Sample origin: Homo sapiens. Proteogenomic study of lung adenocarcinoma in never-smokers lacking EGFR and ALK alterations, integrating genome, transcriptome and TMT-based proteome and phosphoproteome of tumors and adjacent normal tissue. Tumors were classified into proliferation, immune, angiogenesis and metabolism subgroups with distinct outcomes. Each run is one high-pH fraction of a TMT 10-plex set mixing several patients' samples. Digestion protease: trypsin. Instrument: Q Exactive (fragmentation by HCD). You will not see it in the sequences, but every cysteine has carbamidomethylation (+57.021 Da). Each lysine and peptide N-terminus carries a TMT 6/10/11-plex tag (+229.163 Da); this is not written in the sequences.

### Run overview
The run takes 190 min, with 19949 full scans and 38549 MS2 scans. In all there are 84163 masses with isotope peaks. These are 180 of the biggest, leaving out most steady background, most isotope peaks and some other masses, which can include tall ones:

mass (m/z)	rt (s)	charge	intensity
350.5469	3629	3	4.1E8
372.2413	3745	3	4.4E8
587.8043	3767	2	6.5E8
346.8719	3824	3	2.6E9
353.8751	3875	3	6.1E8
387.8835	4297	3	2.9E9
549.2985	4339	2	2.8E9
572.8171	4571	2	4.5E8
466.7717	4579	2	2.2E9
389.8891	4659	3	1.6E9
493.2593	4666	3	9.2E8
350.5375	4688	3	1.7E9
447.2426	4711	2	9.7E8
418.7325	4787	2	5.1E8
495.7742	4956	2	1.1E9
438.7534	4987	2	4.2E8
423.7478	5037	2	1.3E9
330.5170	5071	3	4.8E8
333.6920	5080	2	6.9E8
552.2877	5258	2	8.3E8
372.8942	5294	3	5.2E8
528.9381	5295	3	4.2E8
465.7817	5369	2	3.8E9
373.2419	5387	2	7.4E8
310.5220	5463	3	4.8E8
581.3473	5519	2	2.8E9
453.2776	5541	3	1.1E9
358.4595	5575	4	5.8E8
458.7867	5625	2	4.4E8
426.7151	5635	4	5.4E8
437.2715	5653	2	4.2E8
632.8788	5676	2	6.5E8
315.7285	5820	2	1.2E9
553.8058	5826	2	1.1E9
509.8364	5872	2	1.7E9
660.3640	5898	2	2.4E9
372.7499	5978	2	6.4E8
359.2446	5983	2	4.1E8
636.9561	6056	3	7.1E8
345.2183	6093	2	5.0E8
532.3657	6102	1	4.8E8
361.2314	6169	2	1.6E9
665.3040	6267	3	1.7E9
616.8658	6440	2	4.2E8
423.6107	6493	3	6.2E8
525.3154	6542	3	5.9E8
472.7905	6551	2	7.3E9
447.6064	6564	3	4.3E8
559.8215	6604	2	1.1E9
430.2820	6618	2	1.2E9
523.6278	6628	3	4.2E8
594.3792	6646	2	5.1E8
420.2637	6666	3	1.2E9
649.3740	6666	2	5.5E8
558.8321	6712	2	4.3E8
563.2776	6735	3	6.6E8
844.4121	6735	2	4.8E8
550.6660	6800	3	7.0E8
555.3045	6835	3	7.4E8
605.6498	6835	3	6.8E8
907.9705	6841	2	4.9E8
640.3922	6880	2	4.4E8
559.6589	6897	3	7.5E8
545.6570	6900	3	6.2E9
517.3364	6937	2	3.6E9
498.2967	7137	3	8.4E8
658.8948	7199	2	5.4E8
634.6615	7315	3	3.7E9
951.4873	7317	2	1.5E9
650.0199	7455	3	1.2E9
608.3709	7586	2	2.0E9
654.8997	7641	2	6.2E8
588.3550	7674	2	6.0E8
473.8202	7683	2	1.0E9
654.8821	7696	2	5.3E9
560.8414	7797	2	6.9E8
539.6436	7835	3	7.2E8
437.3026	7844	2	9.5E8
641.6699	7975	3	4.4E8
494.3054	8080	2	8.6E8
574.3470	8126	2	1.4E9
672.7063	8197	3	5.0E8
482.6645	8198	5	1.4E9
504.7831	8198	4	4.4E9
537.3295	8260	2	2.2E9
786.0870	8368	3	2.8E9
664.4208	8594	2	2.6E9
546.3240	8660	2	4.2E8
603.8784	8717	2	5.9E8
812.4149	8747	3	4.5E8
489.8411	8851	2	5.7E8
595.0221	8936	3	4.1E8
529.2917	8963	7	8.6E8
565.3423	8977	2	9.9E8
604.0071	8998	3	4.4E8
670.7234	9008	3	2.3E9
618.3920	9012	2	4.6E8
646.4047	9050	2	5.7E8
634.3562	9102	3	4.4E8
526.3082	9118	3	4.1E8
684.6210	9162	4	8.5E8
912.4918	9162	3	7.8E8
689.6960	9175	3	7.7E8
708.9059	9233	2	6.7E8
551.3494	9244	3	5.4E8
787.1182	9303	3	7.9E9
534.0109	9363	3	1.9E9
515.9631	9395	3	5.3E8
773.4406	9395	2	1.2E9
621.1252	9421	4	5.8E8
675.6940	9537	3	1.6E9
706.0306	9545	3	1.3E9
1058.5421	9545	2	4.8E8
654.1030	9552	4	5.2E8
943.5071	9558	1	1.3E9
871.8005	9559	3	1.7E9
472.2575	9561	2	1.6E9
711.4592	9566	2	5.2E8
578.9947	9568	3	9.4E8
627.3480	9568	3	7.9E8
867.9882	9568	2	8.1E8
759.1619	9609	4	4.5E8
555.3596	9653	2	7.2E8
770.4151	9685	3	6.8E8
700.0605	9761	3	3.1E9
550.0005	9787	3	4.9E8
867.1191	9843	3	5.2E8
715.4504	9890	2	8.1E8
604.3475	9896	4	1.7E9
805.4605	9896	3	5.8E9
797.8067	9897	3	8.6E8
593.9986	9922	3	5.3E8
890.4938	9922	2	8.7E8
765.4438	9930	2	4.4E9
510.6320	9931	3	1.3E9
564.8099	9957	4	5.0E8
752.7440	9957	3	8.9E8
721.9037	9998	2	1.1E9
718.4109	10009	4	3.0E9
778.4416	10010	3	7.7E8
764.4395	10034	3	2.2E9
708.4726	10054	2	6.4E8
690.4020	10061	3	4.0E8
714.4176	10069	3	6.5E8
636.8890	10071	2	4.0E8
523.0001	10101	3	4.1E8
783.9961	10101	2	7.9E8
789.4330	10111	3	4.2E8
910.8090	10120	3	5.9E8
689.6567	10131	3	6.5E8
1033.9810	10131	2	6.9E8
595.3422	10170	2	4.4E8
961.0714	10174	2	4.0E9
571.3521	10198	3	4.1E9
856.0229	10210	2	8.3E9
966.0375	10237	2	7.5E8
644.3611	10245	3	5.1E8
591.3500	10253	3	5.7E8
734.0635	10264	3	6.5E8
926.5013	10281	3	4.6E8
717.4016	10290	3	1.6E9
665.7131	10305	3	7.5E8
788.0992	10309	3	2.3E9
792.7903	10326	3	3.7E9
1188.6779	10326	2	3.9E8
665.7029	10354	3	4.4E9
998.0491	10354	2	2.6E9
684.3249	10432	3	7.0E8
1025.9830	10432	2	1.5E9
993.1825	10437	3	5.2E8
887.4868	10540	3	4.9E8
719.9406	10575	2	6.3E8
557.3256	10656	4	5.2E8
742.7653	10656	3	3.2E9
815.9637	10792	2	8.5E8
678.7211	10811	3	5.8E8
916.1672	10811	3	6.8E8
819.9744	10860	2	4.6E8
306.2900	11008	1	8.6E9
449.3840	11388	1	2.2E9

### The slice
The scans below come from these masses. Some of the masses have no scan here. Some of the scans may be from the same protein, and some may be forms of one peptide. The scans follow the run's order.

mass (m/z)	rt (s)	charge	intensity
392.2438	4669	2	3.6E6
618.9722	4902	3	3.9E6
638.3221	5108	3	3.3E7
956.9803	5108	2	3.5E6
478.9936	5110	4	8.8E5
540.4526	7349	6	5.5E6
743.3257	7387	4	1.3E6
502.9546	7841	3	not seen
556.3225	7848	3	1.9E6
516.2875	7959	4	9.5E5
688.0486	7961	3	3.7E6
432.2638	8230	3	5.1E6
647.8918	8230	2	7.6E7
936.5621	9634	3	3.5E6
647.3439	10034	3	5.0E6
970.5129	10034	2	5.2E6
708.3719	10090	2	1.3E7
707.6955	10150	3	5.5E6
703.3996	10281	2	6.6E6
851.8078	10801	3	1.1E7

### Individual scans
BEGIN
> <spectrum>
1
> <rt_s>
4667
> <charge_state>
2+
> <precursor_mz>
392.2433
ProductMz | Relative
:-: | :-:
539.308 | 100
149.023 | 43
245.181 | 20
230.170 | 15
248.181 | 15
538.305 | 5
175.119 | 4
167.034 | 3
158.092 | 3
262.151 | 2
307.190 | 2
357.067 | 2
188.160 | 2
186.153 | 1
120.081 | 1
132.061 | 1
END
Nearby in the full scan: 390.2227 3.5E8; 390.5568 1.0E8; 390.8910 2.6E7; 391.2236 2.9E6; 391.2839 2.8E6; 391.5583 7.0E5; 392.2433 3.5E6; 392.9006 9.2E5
Assigned peaks: no assignments
Peptide call: none found

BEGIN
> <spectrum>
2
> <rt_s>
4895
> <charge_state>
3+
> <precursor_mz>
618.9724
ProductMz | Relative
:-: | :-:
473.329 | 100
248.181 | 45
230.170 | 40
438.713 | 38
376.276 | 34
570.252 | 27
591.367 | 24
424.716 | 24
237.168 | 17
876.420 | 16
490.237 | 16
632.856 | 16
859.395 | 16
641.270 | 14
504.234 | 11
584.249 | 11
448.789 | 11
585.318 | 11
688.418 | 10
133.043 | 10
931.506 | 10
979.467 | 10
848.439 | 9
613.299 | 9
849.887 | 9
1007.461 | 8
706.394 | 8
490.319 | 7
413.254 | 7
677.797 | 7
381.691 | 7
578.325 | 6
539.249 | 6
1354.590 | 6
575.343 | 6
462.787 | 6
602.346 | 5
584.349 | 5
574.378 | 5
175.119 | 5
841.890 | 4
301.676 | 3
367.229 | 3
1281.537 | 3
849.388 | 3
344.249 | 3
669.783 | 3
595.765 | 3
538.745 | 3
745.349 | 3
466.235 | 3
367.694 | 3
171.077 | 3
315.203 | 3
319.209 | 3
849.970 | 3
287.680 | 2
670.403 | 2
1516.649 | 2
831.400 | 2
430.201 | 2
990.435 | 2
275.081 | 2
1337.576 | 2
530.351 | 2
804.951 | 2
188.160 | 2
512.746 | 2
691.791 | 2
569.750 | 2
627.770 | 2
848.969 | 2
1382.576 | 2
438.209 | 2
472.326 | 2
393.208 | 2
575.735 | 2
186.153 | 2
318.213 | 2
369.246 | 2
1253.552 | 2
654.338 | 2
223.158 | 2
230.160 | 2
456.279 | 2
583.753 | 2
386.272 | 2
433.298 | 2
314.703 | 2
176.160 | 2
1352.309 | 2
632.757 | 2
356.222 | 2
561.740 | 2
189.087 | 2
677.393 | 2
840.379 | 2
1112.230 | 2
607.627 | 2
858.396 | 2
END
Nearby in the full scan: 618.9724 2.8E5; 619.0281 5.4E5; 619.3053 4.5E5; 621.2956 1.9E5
Assigned peaks: 376.28 [y1 +K] | 473.33 [y2 +P] | 237.17 [y2(2+)] | 574.38 [y3 +T] | 688.42 [y4 +N] | 1253.55 [y8] | 386.27 [b1 +R] | 602.35 [b3 +SE] | 301.68 [b3(2+)] | 381.69 [b4(2+) +C] | 876.42 [b5 +N] | 438.71 [b5(2+)] | 1007.46 [b6 +M] | 504.23 [b6(2+)] | 584.25 [b7(2+) +C] | 1281.54 [b8 +N] | 641.27 [b8(2+)] | 1382.58 [b9 +T] | 691.79 [b9(2+)] | 670.40 [y4-H2O] | 456.28 [b2-NH3] | 585.32 [b3-NH3] | 745.35 [b4-NH3] | 859.40 [b5-NH3] | 430.20 [b5-NH3(2+)] | 990.44 [b6-NH3] | 575.74 [b7-NH3(2+)] | 632.76 [b8-NH3(2+)] | 979.47 [a6] | 1354.59 [a9] | 613.30 [precursor-NH3(3+)] | 275.08 [internal CN] | 133.04 [imm C(cam)] | 230.17 [cleaved tag]
Peptide call: RSECNMCNTPK
Match confidence: confident, 99%
Lower-ranked matches: none found
Protein: Zinc finger Ran-binding domain-containing protein 2 (ZRANB2, O95218)

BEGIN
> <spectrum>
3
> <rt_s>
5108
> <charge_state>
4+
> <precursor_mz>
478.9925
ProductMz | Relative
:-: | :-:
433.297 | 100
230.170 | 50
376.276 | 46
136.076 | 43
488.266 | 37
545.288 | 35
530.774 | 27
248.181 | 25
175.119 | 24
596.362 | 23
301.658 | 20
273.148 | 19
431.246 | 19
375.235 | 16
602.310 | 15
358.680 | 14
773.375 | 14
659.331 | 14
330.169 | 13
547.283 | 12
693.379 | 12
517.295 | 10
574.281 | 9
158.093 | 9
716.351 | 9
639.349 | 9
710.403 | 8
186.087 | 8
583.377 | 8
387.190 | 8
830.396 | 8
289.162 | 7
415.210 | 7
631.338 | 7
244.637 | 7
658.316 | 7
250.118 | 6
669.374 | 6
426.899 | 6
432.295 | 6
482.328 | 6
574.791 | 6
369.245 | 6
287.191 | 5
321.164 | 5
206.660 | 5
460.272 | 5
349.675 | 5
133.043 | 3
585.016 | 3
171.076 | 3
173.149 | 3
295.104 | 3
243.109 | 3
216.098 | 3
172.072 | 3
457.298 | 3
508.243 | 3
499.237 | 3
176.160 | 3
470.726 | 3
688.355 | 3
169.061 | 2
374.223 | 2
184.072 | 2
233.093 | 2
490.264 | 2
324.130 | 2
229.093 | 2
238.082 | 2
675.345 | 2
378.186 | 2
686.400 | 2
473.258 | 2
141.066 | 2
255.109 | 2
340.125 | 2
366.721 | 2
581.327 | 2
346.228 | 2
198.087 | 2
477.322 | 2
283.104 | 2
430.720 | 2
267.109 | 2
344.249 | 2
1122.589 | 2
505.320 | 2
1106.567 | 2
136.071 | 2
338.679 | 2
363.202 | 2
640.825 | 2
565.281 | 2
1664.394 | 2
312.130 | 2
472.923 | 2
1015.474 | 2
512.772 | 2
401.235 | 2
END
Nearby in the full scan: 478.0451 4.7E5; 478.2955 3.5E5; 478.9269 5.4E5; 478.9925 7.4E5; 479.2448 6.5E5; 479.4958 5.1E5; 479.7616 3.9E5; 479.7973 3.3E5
Assigned peaks: 376.28 [y1 +K] | 433.30 [y2 +G] | 596.36 [y3 +Y] | 710.40 [y4 +N] | 287.19 [b1 +G] | 374.22 [b2 +S] | 431.25 [b3 +G] | 488.27 [b4 +G] | 545.29 [b5 +G] | 602.31 [b6 +G] | 659.33 [b7 +G] | 716.35 [b8 +G] | 773.38 [b9 +G] | 830.40 [b10 +G] | 1015.47 [b12 +QG] | 693.38 [y4-NH3] | 346.23 [a2] | 460.27 [a4] | 517.30 [a5] | 631.34 [a7] | 688.36 [a8] | 158.09 [internal GQ-CO] | 172.07 [internal GGG] | 186.09 [internal GQ] | 198.09 [internal TN-H2O] | 216.10 [internal TN] | 229.09 [internal GGGG] | 243.11 [internal GGQ] | 136.08 [imm Y] | 230.17 [cleaved tag]
Peptide call: GSGGGGGGGGQGSTNYGK
Match confidence: confident, 99%
Lower-ranked matches: none found
Protein: Isoform 3 of Heterogeneous nuclear ribonucleoprotein A/B (HNRNPAB, Q99729-3)

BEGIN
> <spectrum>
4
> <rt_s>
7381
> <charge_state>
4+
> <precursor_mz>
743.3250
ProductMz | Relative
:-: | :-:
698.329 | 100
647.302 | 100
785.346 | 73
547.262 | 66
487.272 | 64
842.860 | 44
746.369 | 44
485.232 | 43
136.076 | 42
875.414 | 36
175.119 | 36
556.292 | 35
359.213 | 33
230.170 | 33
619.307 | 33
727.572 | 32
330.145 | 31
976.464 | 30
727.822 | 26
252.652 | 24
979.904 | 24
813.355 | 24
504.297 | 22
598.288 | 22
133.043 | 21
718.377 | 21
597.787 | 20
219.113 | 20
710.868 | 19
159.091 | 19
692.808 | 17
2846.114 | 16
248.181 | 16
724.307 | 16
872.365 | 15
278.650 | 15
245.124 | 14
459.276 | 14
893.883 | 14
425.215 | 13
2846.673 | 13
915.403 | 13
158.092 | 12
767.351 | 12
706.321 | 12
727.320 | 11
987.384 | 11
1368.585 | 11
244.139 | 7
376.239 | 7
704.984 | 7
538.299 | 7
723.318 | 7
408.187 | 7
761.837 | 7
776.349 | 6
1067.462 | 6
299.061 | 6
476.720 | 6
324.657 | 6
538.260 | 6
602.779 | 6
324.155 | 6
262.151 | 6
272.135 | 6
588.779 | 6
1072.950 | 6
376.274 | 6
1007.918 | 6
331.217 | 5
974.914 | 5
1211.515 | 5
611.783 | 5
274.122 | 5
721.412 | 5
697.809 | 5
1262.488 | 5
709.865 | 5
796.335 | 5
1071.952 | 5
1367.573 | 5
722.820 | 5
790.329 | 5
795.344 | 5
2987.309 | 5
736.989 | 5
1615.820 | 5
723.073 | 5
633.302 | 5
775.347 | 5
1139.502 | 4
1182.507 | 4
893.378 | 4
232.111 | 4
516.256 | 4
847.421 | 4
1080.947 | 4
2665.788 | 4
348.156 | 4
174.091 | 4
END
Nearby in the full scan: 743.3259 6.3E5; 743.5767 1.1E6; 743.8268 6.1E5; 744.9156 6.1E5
Assigned peaks: 175.12 [y1 +R] | 262.15 [y2 +S] | 425.22 [y3 +Y] | 538.30 [y4 +L] | 698.33 [y5 +C] | 813.36 [y6 +N[+0.9840]] | 485.23 [y7(2+) +R] | 692.81 [y10(2+) +WND] | 785.35 [y12(2+) +GQ] | 842.86 [y13(2+) +D] | 893.38 [y14(2+) +T] | 974.91 [y15(2+) +Y] | 359.21 [b1 +E] | 487.27 [b2 +Q] | 647.30 [b3 +C] | 746.37 [b4 +V] | 875.41 [b5 +E] | 158.09 [y1-NH3] | 244.14 [y2-H2O] | 245.12 [y2-NH3] | 408.19 [y3-NH3] | 795.34 [y6-H2O] | 796.34 [y6-NH3] | 476.72 [y7-NH3(2+)] | 1067.46 [y8-NH3] | 1367.57 [y10-NH3] | 776.35 [y12-H2O(2+)] | 331.22 [a1] | 459.28 [a2] | 619.31 [a3] | 718.38 [a4] | 847.42 [a5] | 727.32 [precursor-CH4SO(4+)] | 272.14 [internal DR] | 274.12 [internal CL] | 133.04 [imm C(cam)] | 136.08 [imm Y] | 159.09 [imm W] | 230.17 [cleaved tag] | 727.57 [precursor-CH4SO(4+) M+1] | 727.82 [precursor-CH4SO(4+) M+2]
Peptide call: EQCVEM[+15.9949]YTDGQWNDRN[+0.9840]CLYSR
Match confidence: confident, 99%
Lower-ranked matches: none found
Protein: Pulmonary surfactant-associated protein A1 (SFTPA1, Q8IWL2) (or a close relative)

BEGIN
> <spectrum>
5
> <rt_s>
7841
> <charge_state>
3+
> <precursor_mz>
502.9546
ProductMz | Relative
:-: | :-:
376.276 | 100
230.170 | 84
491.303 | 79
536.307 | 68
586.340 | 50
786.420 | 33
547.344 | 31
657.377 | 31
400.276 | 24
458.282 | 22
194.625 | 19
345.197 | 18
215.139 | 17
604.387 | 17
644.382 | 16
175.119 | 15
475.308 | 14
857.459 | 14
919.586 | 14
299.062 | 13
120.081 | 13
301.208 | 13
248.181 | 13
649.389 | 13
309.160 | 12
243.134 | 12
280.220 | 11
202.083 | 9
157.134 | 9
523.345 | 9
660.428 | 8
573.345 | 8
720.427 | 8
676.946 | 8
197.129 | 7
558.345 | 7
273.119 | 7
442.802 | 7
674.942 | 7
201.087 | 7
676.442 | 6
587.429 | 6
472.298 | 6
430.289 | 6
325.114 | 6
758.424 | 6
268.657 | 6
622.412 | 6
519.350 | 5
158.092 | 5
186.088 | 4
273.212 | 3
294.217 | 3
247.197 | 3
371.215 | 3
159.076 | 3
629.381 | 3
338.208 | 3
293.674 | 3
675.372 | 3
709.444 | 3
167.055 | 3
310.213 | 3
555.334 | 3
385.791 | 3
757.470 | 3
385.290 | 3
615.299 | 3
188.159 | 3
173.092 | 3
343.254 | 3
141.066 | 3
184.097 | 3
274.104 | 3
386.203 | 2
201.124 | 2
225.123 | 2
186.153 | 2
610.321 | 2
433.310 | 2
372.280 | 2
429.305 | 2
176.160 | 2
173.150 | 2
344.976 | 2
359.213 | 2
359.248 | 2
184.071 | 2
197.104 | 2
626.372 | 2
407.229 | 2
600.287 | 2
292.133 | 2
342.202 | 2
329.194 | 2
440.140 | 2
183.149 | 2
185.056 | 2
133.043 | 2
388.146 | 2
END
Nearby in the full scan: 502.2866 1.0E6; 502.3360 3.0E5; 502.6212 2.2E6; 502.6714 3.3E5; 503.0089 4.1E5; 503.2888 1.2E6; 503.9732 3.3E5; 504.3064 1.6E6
Assigned peaks: 376.28 [y1 +K] | 536.31 [y2 +C] | 268.66 [y2(2+)] | 649.39 [y3 +L] | 720.43 [y4 +A] | 345.20 [b1 +D] | 458.28 [b2 +L] | 586.34 [b3 +Q] | 657.38 [b4 +A] | 786.42 [b5 +E] | 857.46 [b6 +A] | 359.25 [y1-NH3] | 430.29 [a2] | 558.35 [a3] | 629.38 [a4] | 758.42 [a5] | 133.04 [imm C(cam)] | 230.17 [cleaved tag]
Peptide call: DLQAEALCK at M+1
Match confidence: confident, 99%
Lower-ranked matches: none found
Protein: BAG family molecular chaperone regulator 1 (BAG1, Q99933)

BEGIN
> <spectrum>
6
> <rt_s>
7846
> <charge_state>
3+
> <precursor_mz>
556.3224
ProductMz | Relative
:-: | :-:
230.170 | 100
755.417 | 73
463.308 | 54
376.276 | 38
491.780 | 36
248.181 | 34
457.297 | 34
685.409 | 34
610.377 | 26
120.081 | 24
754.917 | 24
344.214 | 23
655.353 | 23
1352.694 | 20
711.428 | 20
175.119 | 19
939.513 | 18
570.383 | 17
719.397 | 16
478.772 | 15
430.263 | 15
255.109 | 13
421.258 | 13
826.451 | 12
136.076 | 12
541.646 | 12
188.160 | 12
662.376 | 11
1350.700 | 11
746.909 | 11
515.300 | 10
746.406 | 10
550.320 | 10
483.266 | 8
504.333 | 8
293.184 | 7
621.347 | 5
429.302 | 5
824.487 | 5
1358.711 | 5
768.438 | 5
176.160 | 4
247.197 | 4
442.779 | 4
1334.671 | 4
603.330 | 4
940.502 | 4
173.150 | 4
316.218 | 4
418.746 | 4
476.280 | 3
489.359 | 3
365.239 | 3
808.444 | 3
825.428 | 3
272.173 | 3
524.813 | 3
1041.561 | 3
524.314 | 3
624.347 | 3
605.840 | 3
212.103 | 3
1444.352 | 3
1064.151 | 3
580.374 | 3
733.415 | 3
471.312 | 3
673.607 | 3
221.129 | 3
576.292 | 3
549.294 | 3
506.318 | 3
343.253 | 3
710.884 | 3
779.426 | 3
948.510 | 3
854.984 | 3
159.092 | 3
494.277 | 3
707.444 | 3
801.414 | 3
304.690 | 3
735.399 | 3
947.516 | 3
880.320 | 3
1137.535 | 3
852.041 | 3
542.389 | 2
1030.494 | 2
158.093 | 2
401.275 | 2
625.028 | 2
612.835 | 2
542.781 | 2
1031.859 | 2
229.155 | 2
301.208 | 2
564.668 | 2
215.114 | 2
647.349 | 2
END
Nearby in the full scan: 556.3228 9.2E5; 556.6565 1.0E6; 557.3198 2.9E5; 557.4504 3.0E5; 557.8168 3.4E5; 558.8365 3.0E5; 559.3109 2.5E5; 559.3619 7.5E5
Assigned peaks: 376.28 [y1 +K] | 463.31 [y2 +S] | 610.38 [y3 +F] | 711.43 [y4 +T] | 826.45 [y5 +D] | 491.78 [y6(2+) +R] | 549.29 [y7(2+) +D] | 605.84 [y8(2+) +L] | 662.38 [y9(2+) +L] | 344.21 [b1 +N] | 457.30 [b2 +L] | 570.38 [b3 +L] | 685.41 [b4 +D] | 421.26 [b5(2+) +R] | 478.77 [b6(2+) +D] | 808.44 [y5-H2O] | 483.27 [y6-NH3(2+)] | 824.49 [b5-NH3] | 939.51 [b6-NH3] | 316.22 [a1] | 429.30 [a2] | 542.39 [a3] | 550.32 [precursor-H2O(3+)] | 120.08 [imm F] | 230.17 [cleaved tag]
Peptide call: NLLDRDTFSK
Match confidence: confident, 99%
Lower-ranked matches: none found
Protein: Copine-8 (CPNE8, Q86YQ8)

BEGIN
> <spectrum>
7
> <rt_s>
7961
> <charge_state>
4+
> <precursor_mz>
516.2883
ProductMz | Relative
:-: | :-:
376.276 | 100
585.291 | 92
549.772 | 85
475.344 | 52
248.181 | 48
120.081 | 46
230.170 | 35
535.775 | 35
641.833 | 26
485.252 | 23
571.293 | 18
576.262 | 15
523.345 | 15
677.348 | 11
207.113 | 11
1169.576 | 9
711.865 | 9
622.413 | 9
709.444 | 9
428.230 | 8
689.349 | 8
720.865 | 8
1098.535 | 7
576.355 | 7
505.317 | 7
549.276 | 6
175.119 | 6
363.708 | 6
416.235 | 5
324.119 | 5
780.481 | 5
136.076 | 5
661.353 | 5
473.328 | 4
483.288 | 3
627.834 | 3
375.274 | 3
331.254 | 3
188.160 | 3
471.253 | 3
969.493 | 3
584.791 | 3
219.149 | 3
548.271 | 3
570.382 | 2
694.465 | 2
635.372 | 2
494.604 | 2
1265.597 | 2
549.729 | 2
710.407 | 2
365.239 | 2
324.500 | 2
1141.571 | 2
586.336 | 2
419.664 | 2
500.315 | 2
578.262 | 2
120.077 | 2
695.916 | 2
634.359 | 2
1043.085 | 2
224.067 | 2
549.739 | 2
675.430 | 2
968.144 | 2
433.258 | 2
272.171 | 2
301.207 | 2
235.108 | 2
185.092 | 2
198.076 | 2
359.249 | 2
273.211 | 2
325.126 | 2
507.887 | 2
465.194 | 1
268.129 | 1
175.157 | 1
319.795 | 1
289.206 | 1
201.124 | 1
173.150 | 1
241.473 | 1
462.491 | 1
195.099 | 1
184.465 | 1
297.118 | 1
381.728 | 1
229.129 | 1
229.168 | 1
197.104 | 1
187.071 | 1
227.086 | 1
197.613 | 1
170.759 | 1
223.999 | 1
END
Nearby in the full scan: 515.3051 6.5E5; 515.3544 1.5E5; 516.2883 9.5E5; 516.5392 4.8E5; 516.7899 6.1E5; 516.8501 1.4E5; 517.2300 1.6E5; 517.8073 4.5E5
Assigned peaks: 376.28 [y1 +K] | 475.34 [y2 +V] | 622.41 [y3 +F] | 709.44 [y4 +S] | 780.48 [y5 +A] | 500.32 [b2 +RN] | 363.71 [b4(2+) +PE] | 428.23 [b5(2+) +E] | 969.49 [b6 +N] | 485.25 [b6(2+)] | 1098.54 [b7 +E] | 549.77 [b7(2+)] | 1169.58 [b8 +A] | 585.29 [b8(2+)] | 641.83 [b9(2+) +I] | 677.35 [b10(2+) +A] | 720.87 [b11(2+) +S] | 359.25 [y1-NH3] | 483.29 [b2-NH3] | 711.87 [b11-H2O(2+)] | 207.11 [internal SF-CO] | 235.11 [internal SF] | 120.08 [imm F] | 230.17 [cleaved tag]
Peptide call: RNPEENEAIASFVK
Match confidence: confident, 99%
Lower-ranked matches: none found
Protein: Pulmonary surfactant-associated protein A1 (SFTPA1, Q8IWL2) (or a close relative)

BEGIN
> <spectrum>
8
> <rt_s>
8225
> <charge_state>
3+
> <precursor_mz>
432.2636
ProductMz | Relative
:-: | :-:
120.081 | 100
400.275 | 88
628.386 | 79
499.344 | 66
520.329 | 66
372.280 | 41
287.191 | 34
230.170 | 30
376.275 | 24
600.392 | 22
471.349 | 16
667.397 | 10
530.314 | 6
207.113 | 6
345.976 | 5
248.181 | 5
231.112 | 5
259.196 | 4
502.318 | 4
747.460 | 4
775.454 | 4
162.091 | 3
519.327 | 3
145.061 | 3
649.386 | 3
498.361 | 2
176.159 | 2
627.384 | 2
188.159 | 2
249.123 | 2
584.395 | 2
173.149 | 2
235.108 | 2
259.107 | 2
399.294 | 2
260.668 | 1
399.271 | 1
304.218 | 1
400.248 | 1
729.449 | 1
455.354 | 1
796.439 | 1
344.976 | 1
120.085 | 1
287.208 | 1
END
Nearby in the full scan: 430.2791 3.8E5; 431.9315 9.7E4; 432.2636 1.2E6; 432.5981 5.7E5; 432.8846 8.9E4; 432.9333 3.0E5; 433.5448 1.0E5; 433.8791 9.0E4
Assigned peaks: 376.28 [y1 +K] | 520.33 [y3 +SG] | 260.67 [y3(2+)] | 667.40 [y4 +F] | 796.44 [y5 +E] | 287.19 [b1 +G] | 400.28 [b2 +I] | 499.34 [b3 +V] | 628.39 [b4 +E] | 775.45 [b5 +F] | 502.32 [y3-H2O] | 649.39 [y4-H2O] | 259.20 [a1] | 372.28 [a2] | 471.35 [a3] | 600.39 [a4] | 747.46 [a5] | 145.06 [internal SG] | 207.11 [internal FS-CO] | 235.11 [internal FS] | 120.08 [imm F] | 230.17 [cleaved tag]
Peptide call: GIVEFSGK
Match confidence: confident, 99%
Lower-ranked matches: none found
Protein: Non-POU domain-containing octamer-binding protein (NONO, Q15233)

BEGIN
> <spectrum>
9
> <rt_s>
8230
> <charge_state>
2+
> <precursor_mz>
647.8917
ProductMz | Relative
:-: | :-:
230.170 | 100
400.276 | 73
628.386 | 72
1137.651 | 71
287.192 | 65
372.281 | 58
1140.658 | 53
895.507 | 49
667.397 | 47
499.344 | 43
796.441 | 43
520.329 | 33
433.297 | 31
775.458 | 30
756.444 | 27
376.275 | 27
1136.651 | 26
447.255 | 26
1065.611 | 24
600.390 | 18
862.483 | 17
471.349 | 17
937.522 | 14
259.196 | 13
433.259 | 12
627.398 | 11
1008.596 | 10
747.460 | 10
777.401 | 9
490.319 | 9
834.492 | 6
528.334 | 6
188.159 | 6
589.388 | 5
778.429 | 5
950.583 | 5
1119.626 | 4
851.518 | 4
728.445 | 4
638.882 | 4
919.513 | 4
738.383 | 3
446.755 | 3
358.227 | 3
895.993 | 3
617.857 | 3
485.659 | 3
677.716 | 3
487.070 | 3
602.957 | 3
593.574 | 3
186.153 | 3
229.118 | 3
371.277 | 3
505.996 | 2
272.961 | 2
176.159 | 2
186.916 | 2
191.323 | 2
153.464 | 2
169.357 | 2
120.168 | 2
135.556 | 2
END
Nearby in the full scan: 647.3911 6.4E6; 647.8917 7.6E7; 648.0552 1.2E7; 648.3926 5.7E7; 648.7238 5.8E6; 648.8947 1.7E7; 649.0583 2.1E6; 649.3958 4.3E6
Same neutral mass as scan 8, at another charge and at about the same time. Shared peaks include that scan's b2, b3, b4, b5, y1, y3, y4 and y5.
Assigned peaks: 376.28 [y1 +K] | 433.30 [y2 +G] | 520.33 [y3 +S] | 667.40 [y4 +F] | 796.44 [y5 +E] | 895.51 [y6 +V] | 1008.60 [y7 +I] | 287.19 [b1 +G] | 400.28 [b2 +I] | 499.34 [b3 +V] | 628.39 [b4 +E] | 775.46 [b5 +F] | 862.48 [b6 +S] | 919.51 [b7 +G] | 778.43 [y5-H2O] | 259.20 [a1] | 372.28 [a2] | 471.35 [a3] | 600.39 [a4] | 747.46 [a5] | 834.49 [a6] | 638.88 [precursor-H2O(2+)] | 229.12 [internal VE] | 230.17 [cleaved tag]
Peptide call: GIVEFSGK
Match confidence: confident, 99%
Lower-ranked matches: none found
Protein: Non-POU domain-containing octamer-binding protein (NONO, Q15233)

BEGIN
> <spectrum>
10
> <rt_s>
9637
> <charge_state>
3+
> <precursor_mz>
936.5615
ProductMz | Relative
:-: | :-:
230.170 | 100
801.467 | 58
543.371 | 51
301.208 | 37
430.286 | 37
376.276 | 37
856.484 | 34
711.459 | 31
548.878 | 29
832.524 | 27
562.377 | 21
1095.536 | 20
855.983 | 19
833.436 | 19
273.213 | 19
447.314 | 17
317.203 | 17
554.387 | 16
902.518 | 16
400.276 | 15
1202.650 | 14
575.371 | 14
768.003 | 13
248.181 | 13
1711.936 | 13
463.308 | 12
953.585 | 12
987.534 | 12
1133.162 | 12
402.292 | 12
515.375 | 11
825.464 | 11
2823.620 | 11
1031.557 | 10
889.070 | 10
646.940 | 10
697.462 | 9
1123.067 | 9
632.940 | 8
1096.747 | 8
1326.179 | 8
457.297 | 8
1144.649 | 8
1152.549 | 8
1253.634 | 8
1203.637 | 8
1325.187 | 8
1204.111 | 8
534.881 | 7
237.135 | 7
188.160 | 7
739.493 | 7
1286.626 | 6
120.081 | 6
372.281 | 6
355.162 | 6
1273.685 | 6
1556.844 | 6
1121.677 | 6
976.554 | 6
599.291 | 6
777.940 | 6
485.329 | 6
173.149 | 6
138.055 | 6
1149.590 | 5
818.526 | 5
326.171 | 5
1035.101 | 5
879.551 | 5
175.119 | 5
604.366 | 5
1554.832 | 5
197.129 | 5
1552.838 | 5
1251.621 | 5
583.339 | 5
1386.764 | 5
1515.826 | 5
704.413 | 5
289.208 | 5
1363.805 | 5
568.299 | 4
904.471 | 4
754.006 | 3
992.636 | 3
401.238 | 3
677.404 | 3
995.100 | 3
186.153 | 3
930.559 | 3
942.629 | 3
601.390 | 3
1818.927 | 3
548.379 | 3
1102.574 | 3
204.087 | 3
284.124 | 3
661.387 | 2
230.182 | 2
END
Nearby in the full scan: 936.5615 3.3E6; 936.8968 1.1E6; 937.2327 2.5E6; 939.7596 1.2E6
Assigned peaks: 376.28 [y1 +K] | 447.31 [y2 +A] | 575.37 [y3 +Q] | 704.41 [y4 +E] | 801.47 [y5 +P] | 401.24 [y5(2+)] | 902.52 [y6 +T] | 1031.56 [y7 +E] | 1144.65 [y8 +I] | 1273.69 [y9 +E] | 1386.76 [y10 +I] | 1711.94 [y13 +PVE] | 1035.10 [y14(2+) +K] | 1133.16 [y16(2+) +PV] | 317.20 [b1 +S] | 430.29 [b2 +L] | 543.37 [b3 +L] | 739.49 [b5 +PV] | 1096.75 [b6 +K] | 548.88 [b6(2+)] | 646.94 [b8(2+) +PV] | 711.46 [b9(2+) +E] | 768.00 [b10(2+) +I] | 832.52 [b11(2+) +E] | 889.07 [b12(2+) +I] | 953.59 [b13(2+) +E] | 995.10 [b14-H2O(2+)] | 289.21 [a1] | 402.29 [a2] | 515.38 [a3] | 930.56 [precursor-H2O(3+)] | 197.13 [internal PV] | 326.17 [internal PVE] | 355.16 [internal PEQ] | 554.39 [internal PVK] | 568.30 [internal PVEIE] | 879.55 [internal PVKPVE] | 230.17 [cleaved tag]
Peptide call: SLLPVKPVEIEIETPEQAK
Match confidence: confident, 99%
Lower-ranked matches: none found
Protein: DNA repair protein complementing XP-C cells (XPC, Q01831)

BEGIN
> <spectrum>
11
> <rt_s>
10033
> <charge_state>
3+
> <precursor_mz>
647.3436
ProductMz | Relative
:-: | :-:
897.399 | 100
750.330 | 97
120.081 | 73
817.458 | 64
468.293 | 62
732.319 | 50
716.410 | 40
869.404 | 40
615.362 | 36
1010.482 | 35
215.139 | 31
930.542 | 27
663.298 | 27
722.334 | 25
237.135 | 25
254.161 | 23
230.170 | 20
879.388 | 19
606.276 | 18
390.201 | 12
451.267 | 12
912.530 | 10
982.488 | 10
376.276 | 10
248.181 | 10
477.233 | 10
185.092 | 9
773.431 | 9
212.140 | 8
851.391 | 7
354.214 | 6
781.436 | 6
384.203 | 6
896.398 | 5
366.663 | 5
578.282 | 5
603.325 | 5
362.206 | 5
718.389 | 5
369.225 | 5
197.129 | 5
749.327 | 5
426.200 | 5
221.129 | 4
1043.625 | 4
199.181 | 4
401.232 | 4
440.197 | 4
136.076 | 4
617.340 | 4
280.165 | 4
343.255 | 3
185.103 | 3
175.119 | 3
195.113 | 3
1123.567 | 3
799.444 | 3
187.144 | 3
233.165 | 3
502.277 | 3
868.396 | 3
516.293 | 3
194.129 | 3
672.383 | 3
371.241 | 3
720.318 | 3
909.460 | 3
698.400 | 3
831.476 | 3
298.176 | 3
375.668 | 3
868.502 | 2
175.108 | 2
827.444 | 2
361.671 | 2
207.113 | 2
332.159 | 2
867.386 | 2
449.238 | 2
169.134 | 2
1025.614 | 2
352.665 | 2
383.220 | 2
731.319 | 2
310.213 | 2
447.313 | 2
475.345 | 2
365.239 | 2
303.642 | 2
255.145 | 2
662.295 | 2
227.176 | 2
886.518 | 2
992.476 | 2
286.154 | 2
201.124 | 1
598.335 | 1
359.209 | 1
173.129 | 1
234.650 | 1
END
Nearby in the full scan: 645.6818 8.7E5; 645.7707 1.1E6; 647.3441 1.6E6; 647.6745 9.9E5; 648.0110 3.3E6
Assigned peaks: 215.14 [y2 +PV] | 371.24 [y3 +R] | 468.29 [y4 +P] | 234.65 [y4(2+)] | 615.36 [y5 +F] | 716.41 [y6 +T] | 817.46 [y7 +T] | 930.54 [y8 +L] | 1043.63 [y9 +L] | 390.20 [b1 +C] | 477.23 [b2 +S] | 606.28 [b3 +E] | 663.30 [b4 +G] | 750.33 [b5 +S] | 897.40 [b6 +F] | 1010.48 [b7 +L] | 1123.57 [b8 +L] | 197.13 [y2-H2O] | 354.21 [y3-NH3] | 451.27 [y4-NH3] | 598.34 [y5-NH3] | 698.40 [y6-H2O] | 799.44 [y7-H2O] | 912.53 [y8-H2O] | 1025.61 [y9-H2O] | 732.32 [b5-H2O] | 879.39 [b6-H2O] | 992.48 [b7-H2O] | 362.21 [a1] | 449.24 [a2] | 578.28 [a3] | 722.33 [a5] | 869.40 [a6] | 982.49 [a7] | 199.18 [internal LL-CO] | 227.18 [internal LL] | 254.16 [internal PR] | 401.23 [internal FPR] | 502.28 [internal TFPR] | 120.08 [imm F] | 230.17 [cleaved tag]
Peptide call: CSEGSFLLTTFPRPV
Match confidence: confident, 99%
Lower-ranked matches: none found
Protein: Non-POU domain-containing octamer-binding protein (NONO, Q15233)

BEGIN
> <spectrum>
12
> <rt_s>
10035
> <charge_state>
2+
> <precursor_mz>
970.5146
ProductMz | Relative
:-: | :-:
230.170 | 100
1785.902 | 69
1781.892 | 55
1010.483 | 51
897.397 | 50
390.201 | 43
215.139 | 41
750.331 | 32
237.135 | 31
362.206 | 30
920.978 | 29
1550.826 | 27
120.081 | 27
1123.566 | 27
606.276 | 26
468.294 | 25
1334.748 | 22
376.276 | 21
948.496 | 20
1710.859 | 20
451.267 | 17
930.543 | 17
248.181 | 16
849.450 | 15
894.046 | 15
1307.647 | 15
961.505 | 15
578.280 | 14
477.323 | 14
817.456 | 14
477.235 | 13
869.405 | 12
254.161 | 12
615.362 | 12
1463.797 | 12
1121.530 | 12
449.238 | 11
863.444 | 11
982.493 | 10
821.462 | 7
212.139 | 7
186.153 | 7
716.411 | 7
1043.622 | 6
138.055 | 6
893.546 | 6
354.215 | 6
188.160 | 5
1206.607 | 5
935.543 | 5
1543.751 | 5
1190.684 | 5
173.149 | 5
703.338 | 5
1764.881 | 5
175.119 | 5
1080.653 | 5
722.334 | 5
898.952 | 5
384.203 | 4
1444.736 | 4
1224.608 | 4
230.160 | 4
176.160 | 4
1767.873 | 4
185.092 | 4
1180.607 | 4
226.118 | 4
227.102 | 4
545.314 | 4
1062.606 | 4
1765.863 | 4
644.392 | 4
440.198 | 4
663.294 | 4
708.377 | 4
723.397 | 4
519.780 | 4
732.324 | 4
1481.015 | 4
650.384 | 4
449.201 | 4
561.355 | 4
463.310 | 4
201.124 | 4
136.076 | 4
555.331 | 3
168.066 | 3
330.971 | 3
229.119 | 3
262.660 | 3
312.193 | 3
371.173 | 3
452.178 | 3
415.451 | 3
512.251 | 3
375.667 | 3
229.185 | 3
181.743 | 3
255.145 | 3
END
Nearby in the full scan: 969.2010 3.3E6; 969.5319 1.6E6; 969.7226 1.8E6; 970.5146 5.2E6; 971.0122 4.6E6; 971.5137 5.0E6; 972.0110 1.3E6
Same neutral mass as scan 11, in a different charge state and at about the same time. Recurring here: scan 11's b8, y2, y4, y5, y6, y7, y8 and y9.
Assigned peaks: 215.14 [y2 +PV] | 468.29 [y4 +PR] | 615.36 [y5 +F] | 716.41 [y6 +T] | 817.46 [y7 +T] | 930.54 [y8 +L] | 1043.62 [y9 +L] | 1190.68 [y10 +F] | 1334.75 [y12 +GS] | 1463.80 [y13 +E] | 1550.83 [y14 +S] | 390.20 [b1 +C] | 477.24 [b2 +S] | 606.28 [b3 +E] | 663.29 [b4 +G] | 750.33 [b5 +S] | 897.40 [b6 +F] | 1010.48 [b7 +L] | 1123.57 [b8 +L] | 1224.61 [b9 +T] | 863.44 [b13(2+)] | 354.22 [y3-NH3] | 451.27 [y4-NH3] | 723.40 [y13-H2O(2+)] | 732.32 [b5-H2O] | 1206.61 [b9-H2O] | 1307.65 [b10-H2O] | 362.21 [a1] | 449.24 [a2] | 578.28 [a3] | 722.33 [a5] | 869.41 [a6] | 982.49 [a7] | 961.51 [precursor-H2O(2+)] | 254.16 [internal PR] | 120.08 [imm F] | 230.17 [cleaved tag]
Peptide call: CSEGSFLLTTFPRPV
Match confidence: confident, 99%
Lower-ranked matches: none found
Protein: Non-POU domain-containing octamer-binding protein (NONO, Q15233)

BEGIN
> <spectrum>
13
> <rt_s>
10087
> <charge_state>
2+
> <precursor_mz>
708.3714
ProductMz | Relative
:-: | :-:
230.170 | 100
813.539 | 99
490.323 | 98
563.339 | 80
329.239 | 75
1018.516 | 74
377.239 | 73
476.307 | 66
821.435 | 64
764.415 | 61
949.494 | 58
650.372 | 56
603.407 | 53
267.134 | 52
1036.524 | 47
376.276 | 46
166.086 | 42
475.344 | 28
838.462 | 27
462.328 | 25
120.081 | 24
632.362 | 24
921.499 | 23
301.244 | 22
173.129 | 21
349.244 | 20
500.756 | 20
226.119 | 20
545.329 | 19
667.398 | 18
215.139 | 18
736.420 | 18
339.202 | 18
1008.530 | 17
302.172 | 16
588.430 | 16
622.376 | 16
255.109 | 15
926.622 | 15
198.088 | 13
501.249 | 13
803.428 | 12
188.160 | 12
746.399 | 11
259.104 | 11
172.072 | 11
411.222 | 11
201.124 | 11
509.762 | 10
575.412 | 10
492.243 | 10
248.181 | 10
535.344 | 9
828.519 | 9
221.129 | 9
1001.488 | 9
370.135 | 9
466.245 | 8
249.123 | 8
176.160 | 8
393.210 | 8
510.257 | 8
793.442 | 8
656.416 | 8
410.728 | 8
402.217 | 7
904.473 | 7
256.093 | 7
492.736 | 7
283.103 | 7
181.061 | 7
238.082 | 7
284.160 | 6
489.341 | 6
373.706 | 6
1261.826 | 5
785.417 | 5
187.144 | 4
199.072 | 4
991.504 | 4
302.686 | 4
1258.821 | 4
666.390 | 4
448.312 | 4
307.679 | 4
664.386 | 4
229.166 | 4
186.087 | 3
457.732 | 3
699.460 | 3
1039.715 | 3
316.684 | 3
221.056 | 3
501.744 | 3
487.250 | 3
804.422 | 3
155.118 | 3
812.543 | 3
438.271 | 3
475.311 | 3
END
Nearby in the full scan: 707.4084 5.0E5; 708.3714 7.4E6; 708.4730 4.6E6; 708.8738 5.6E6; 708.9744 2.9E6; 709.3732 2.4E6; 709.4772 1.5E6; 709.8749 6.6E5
Assigned peaks: 166.09 [y1 +F] | 267.13 [y2 +T] | 329.24 [b1 +V] | 476.31 [b2 +F] | 563.34 [b3 +S] | 650.37 [b4 +S] | 764.42 [b5 +N] | 821.44 [b6 +G] | 949.49 [b7 +Q] | 1036.52 [b8 +S] | 249.12 [y2-H2O] | 545.33 [b3-H2O] | 632.36 [b4-H2O] | 746.40 [b5-H2O] | 803.43 [b6-H2O] | 1018.52 [b8-H2O] | 301.24 [a1] | 448.31 [a2] | 535.34 [a3] | 622.38 [a4] | 736.42 [a5] | 793.44 [a6] | 921.50 [a7] | 1008.53 [a8] | 172.07 [internal NG] | 173.13 [internal SI-CO] | 186.09 [internal GQ] | 187.14 [internal IT-CO] | 201.12 [internal SI] | 215.14 [internal IT] | 259.10 [internal SNG] | 284.16 [internal SIT-H2O] | 302.17 [internal SIT] | 120.08 [imm F] | 230.17 [cleaved tag]
Peptide call: VFSSNGQSITF
Match confidence: confident, 99%
Lower-ranked matches: none found
Protein: Pulmonary surfactant-associated protein A1 (SFTPA1, Q8IWL2) (or a close relative)

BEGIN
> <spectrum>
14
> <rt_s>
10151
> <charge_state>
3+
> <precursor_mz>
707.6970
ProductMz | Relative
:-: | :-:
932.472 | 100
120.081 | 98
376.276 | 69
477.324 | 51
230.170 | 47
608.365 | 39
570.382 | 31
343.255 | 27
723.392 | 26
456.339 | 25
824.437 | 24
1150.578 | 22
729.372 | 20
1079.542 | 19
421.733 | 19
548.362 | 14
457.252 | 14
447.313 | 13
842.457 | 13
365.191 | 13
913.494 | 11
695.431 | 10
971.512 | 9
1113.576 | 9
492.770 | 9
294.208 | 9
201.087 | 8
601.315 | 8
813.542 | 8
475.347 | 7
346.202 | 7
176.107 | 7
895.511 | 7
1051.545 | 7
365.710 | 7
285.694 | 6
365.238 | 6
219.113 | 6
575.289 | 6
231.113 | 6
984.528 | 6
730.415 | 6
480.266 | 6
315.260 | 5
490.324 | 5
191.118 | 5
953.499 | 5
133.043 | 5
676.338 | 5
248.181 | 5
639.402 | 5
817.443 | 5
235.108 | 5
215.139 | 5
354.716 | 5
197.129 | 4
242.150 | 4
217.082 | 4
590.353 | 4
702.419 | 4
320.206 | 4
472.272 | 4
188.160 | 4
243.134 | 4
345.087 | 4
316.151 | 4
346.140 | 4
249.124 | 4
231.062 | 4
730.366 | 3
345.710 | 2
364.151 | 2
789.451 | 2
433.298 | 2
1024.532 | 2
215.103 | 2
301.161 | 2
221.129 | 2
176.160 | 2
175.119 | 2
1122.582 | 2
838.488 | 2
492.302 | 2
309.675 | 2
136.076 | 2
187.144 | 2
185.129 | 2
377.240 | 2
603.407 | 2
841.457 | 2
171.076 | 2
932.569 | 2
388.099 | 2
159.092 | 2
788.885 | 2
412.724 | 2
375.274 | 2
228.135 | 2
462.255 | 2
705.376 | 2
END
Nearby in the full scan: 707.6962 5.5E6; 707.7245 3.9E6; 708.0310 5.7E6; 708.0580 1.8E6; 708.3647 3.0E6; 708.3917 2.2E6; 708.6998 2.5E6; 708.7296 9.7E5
Assigned peaks: 376.28 [y1 +K] | 477.32 [y2 +T] | 608.37 [y3 +M] | 723.39 [y4 +D] | 824.44 [y5 +T] | 412.72 [y5(2+)] | 971.51 [y6 +F] | 343.26 [b1 +L] | 456.34 [b2 +L] | 570.38 [b3 +N] | 730.42 [b4 +C] | 817.44 [b5 +S] | 932.47 [b6 +D] | 1079.54 [b7 +F] | 1150.58 [b8 +A] | 590.35 [y3-H2O] | 705.38 [y4-H2O] | 953.50 [y6-H2O] | 1024.53 [y7-H2O] | 315.26 [a1] | 702.42 [a4] | 789.45 [a5] | 1051.55 [a7] | 1122.58 [a8] | 191.12 [internal FA-CO] | 217.08 [internal TD] | 219.11 [internal FA] | 221.13 [internal FT-CO] | 228.14 [internal LN] | 231.11 [internal FT-H2O] | 249.12 [internal FT] | 346.14 [internal FTD-H2O] | 364.15 [internal FTD] | 120.08 [imm F] | 133.04 [imm C(cam)] | 230.17 [cleaved tag]
Peptide call: LLNCSDFAFTDMTK
Match confidence: confident, 99%
Lower-ranked matches: none found
Protein: Vacuolar protein sorting-associated protein 33B (VPS33B, Q9H267)

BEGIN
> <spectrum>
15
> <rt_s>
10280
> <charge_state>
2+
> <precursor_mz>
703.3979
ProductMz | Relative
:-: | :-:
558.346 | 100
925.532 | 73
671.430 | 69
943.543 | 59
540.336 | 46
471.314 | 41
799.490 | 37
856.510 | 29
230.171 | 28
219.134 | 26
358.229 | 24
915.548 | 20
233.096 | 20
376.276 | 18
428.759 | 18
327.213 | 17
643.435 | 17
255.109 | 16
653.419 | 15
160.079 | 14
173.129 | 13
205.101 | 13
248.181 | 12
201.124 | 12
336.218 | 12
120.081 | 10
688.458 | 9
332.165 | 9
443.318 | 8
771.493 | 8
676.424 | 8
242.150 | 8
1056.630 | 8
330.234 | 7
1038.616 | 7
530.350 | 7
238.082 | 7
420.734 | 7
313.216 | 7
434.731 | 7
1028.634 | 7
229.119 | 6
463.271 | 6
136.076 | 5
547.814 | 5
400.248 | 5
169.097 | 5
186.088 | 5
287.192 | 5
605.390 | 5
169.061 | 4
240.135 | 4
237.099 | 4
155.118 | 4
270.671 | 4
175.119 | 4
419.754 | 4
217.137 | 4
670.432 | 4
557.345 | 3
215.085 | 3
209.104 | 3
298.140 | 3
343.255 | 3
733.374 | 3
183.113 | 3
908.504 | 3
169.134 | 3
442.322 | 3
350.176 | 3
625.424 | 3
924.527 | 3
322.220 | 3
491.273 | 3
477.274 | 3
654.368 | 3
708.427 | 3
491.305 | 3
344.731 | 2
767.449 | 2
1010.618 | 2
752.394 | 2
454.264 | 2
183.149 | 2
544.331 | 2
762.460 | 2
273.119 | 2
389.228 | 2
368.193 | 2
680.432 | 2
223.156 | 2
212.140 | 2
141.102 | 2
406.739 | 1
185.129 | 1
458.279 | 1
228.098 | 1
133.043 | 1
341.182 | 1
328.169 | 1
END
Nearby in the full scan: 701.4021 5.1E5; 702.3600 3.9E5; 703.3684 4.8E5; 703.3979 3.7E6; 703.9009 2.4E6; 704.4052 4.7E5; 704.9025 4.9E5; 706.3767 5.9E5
Assigned peaks: 219.13 [y2 +TV] | 350.18 [y3 +M] | 287.19 [b1 +G] | 358.23 [b2 +A] | 471.31 [b3 +L] | 558.35 [b4 +S] | 671.43 [b5 +L] | 799.49 [b6 +Q] | 856.51 [b7 +G] | 943.54 [b8 +S] | 1056.63 [b9 +I] | 201.12 [y2-H2O] | 332.17 [y3-H2O] | 540.34 [b4-H2O] | 653.42 [b5-H2O] | 925.53 [b8-H2O] | 1038.62 [b9-H2O] | 330.23 [a2] | 443.32 [a3] | 530.35 [a4] | 643.44 [a5] | 771.49 [a6] | 915.55 [a8] | 1028.63 [a9] | 185.13 [internal AL] | 186.09 [internal QG] | 205.10 [internal MT-CO] | 215.09 [internal MT-H2O] | 233.10 [internal MT] | 242.15 [internal LQ] | 255.11 [internal QGS-H2O] | 273.12 [internal QGS] | 230.17 [cleaved tag]
Peptide call: GALSLQGSIMTV
Match confidence: confident, 99%
Lower-ranked matches: none found
Protein: Pulmonary surfactant-associated protein A1 (SFTPA1, Q8IWL2) (or a close relative)

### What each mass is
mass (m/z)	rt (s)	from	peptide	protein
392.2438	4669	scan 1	no label	-
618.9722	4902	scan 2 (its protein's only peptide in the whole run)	RSECNMCNTPK	ZRANB2 (rests on one peptide)
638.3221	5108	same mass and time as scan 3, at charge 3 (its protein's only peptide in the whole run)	GSGGGGGGGGQGSTNYGK	HNRNPAB (rests on one peptide)
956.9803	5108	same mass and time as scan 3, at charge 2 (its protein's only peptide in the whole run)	GSGGGGGGGGQGSTNYGK	HNRNPAB (rests on one peptide)
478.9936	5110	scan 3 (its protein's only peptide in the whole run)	GSGGGGGGGGQGSTNYGK	HNRNPAB (rests on one peptide)
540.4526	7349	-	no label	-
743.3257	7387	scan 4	EQCVEM[+15.9949]YTDGQWNDRN[+0.9840]CLYSR	SFTPA1 (or a close relative)
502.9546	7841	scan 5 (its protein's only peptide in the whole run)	DLQAEALCK at M+1	BAG1 (rests on one peptide)
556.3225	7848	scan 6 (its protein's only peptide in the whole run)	NLLDRDTFSK	CPNE8 (rests on one peptide)
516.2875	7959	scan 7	RNPEENEAIASFVK	SFTPA1 (or a close relative)
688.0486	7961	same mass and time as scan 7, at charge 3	RNPEENEAIASFVK	SFTPA1 (or a close relative)
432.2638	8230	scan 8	GIVEFSGK	NONO
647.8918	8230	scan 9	GIVEFSGK	NONO
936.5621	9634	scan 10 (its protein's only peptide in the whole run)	SLLPVKPVEIEIETPEQAK	XPC (rests on one peptide)
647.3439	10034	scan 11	CSEGSFLLTTFPRPV	NONO
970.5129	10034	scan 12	CSEGSFLLTTFPRPV	NONO
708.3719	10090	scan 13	VFSSNGQSITF	SFTPA1 (or a close relative)
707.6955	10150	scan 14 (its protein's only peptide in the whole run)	LLNCSDFAFTDMTK	VPS33B (rests on one peptide)
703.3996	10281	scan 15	GALSLQGSIMTV	SFTPA1 (or a close relative)
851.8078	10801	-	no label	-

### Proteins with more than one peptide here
- Scans 4, 7, 13 and 15: 4 peptides of Pulmonary surfactant-associated protein A1 (SFTPA1, Q8IWL2). These scans cover residues 123-134, 138-148, 166-179 and 222-242 of its 248 residues. Each could also come from a close relative.
- Scans 8, 9, 11 and 12: 2 peptides of Non-POU domain-containing octamer-binding protein (NONO, Q15233). These scans cover residues 191-198 and 208-222 of its 471 residues.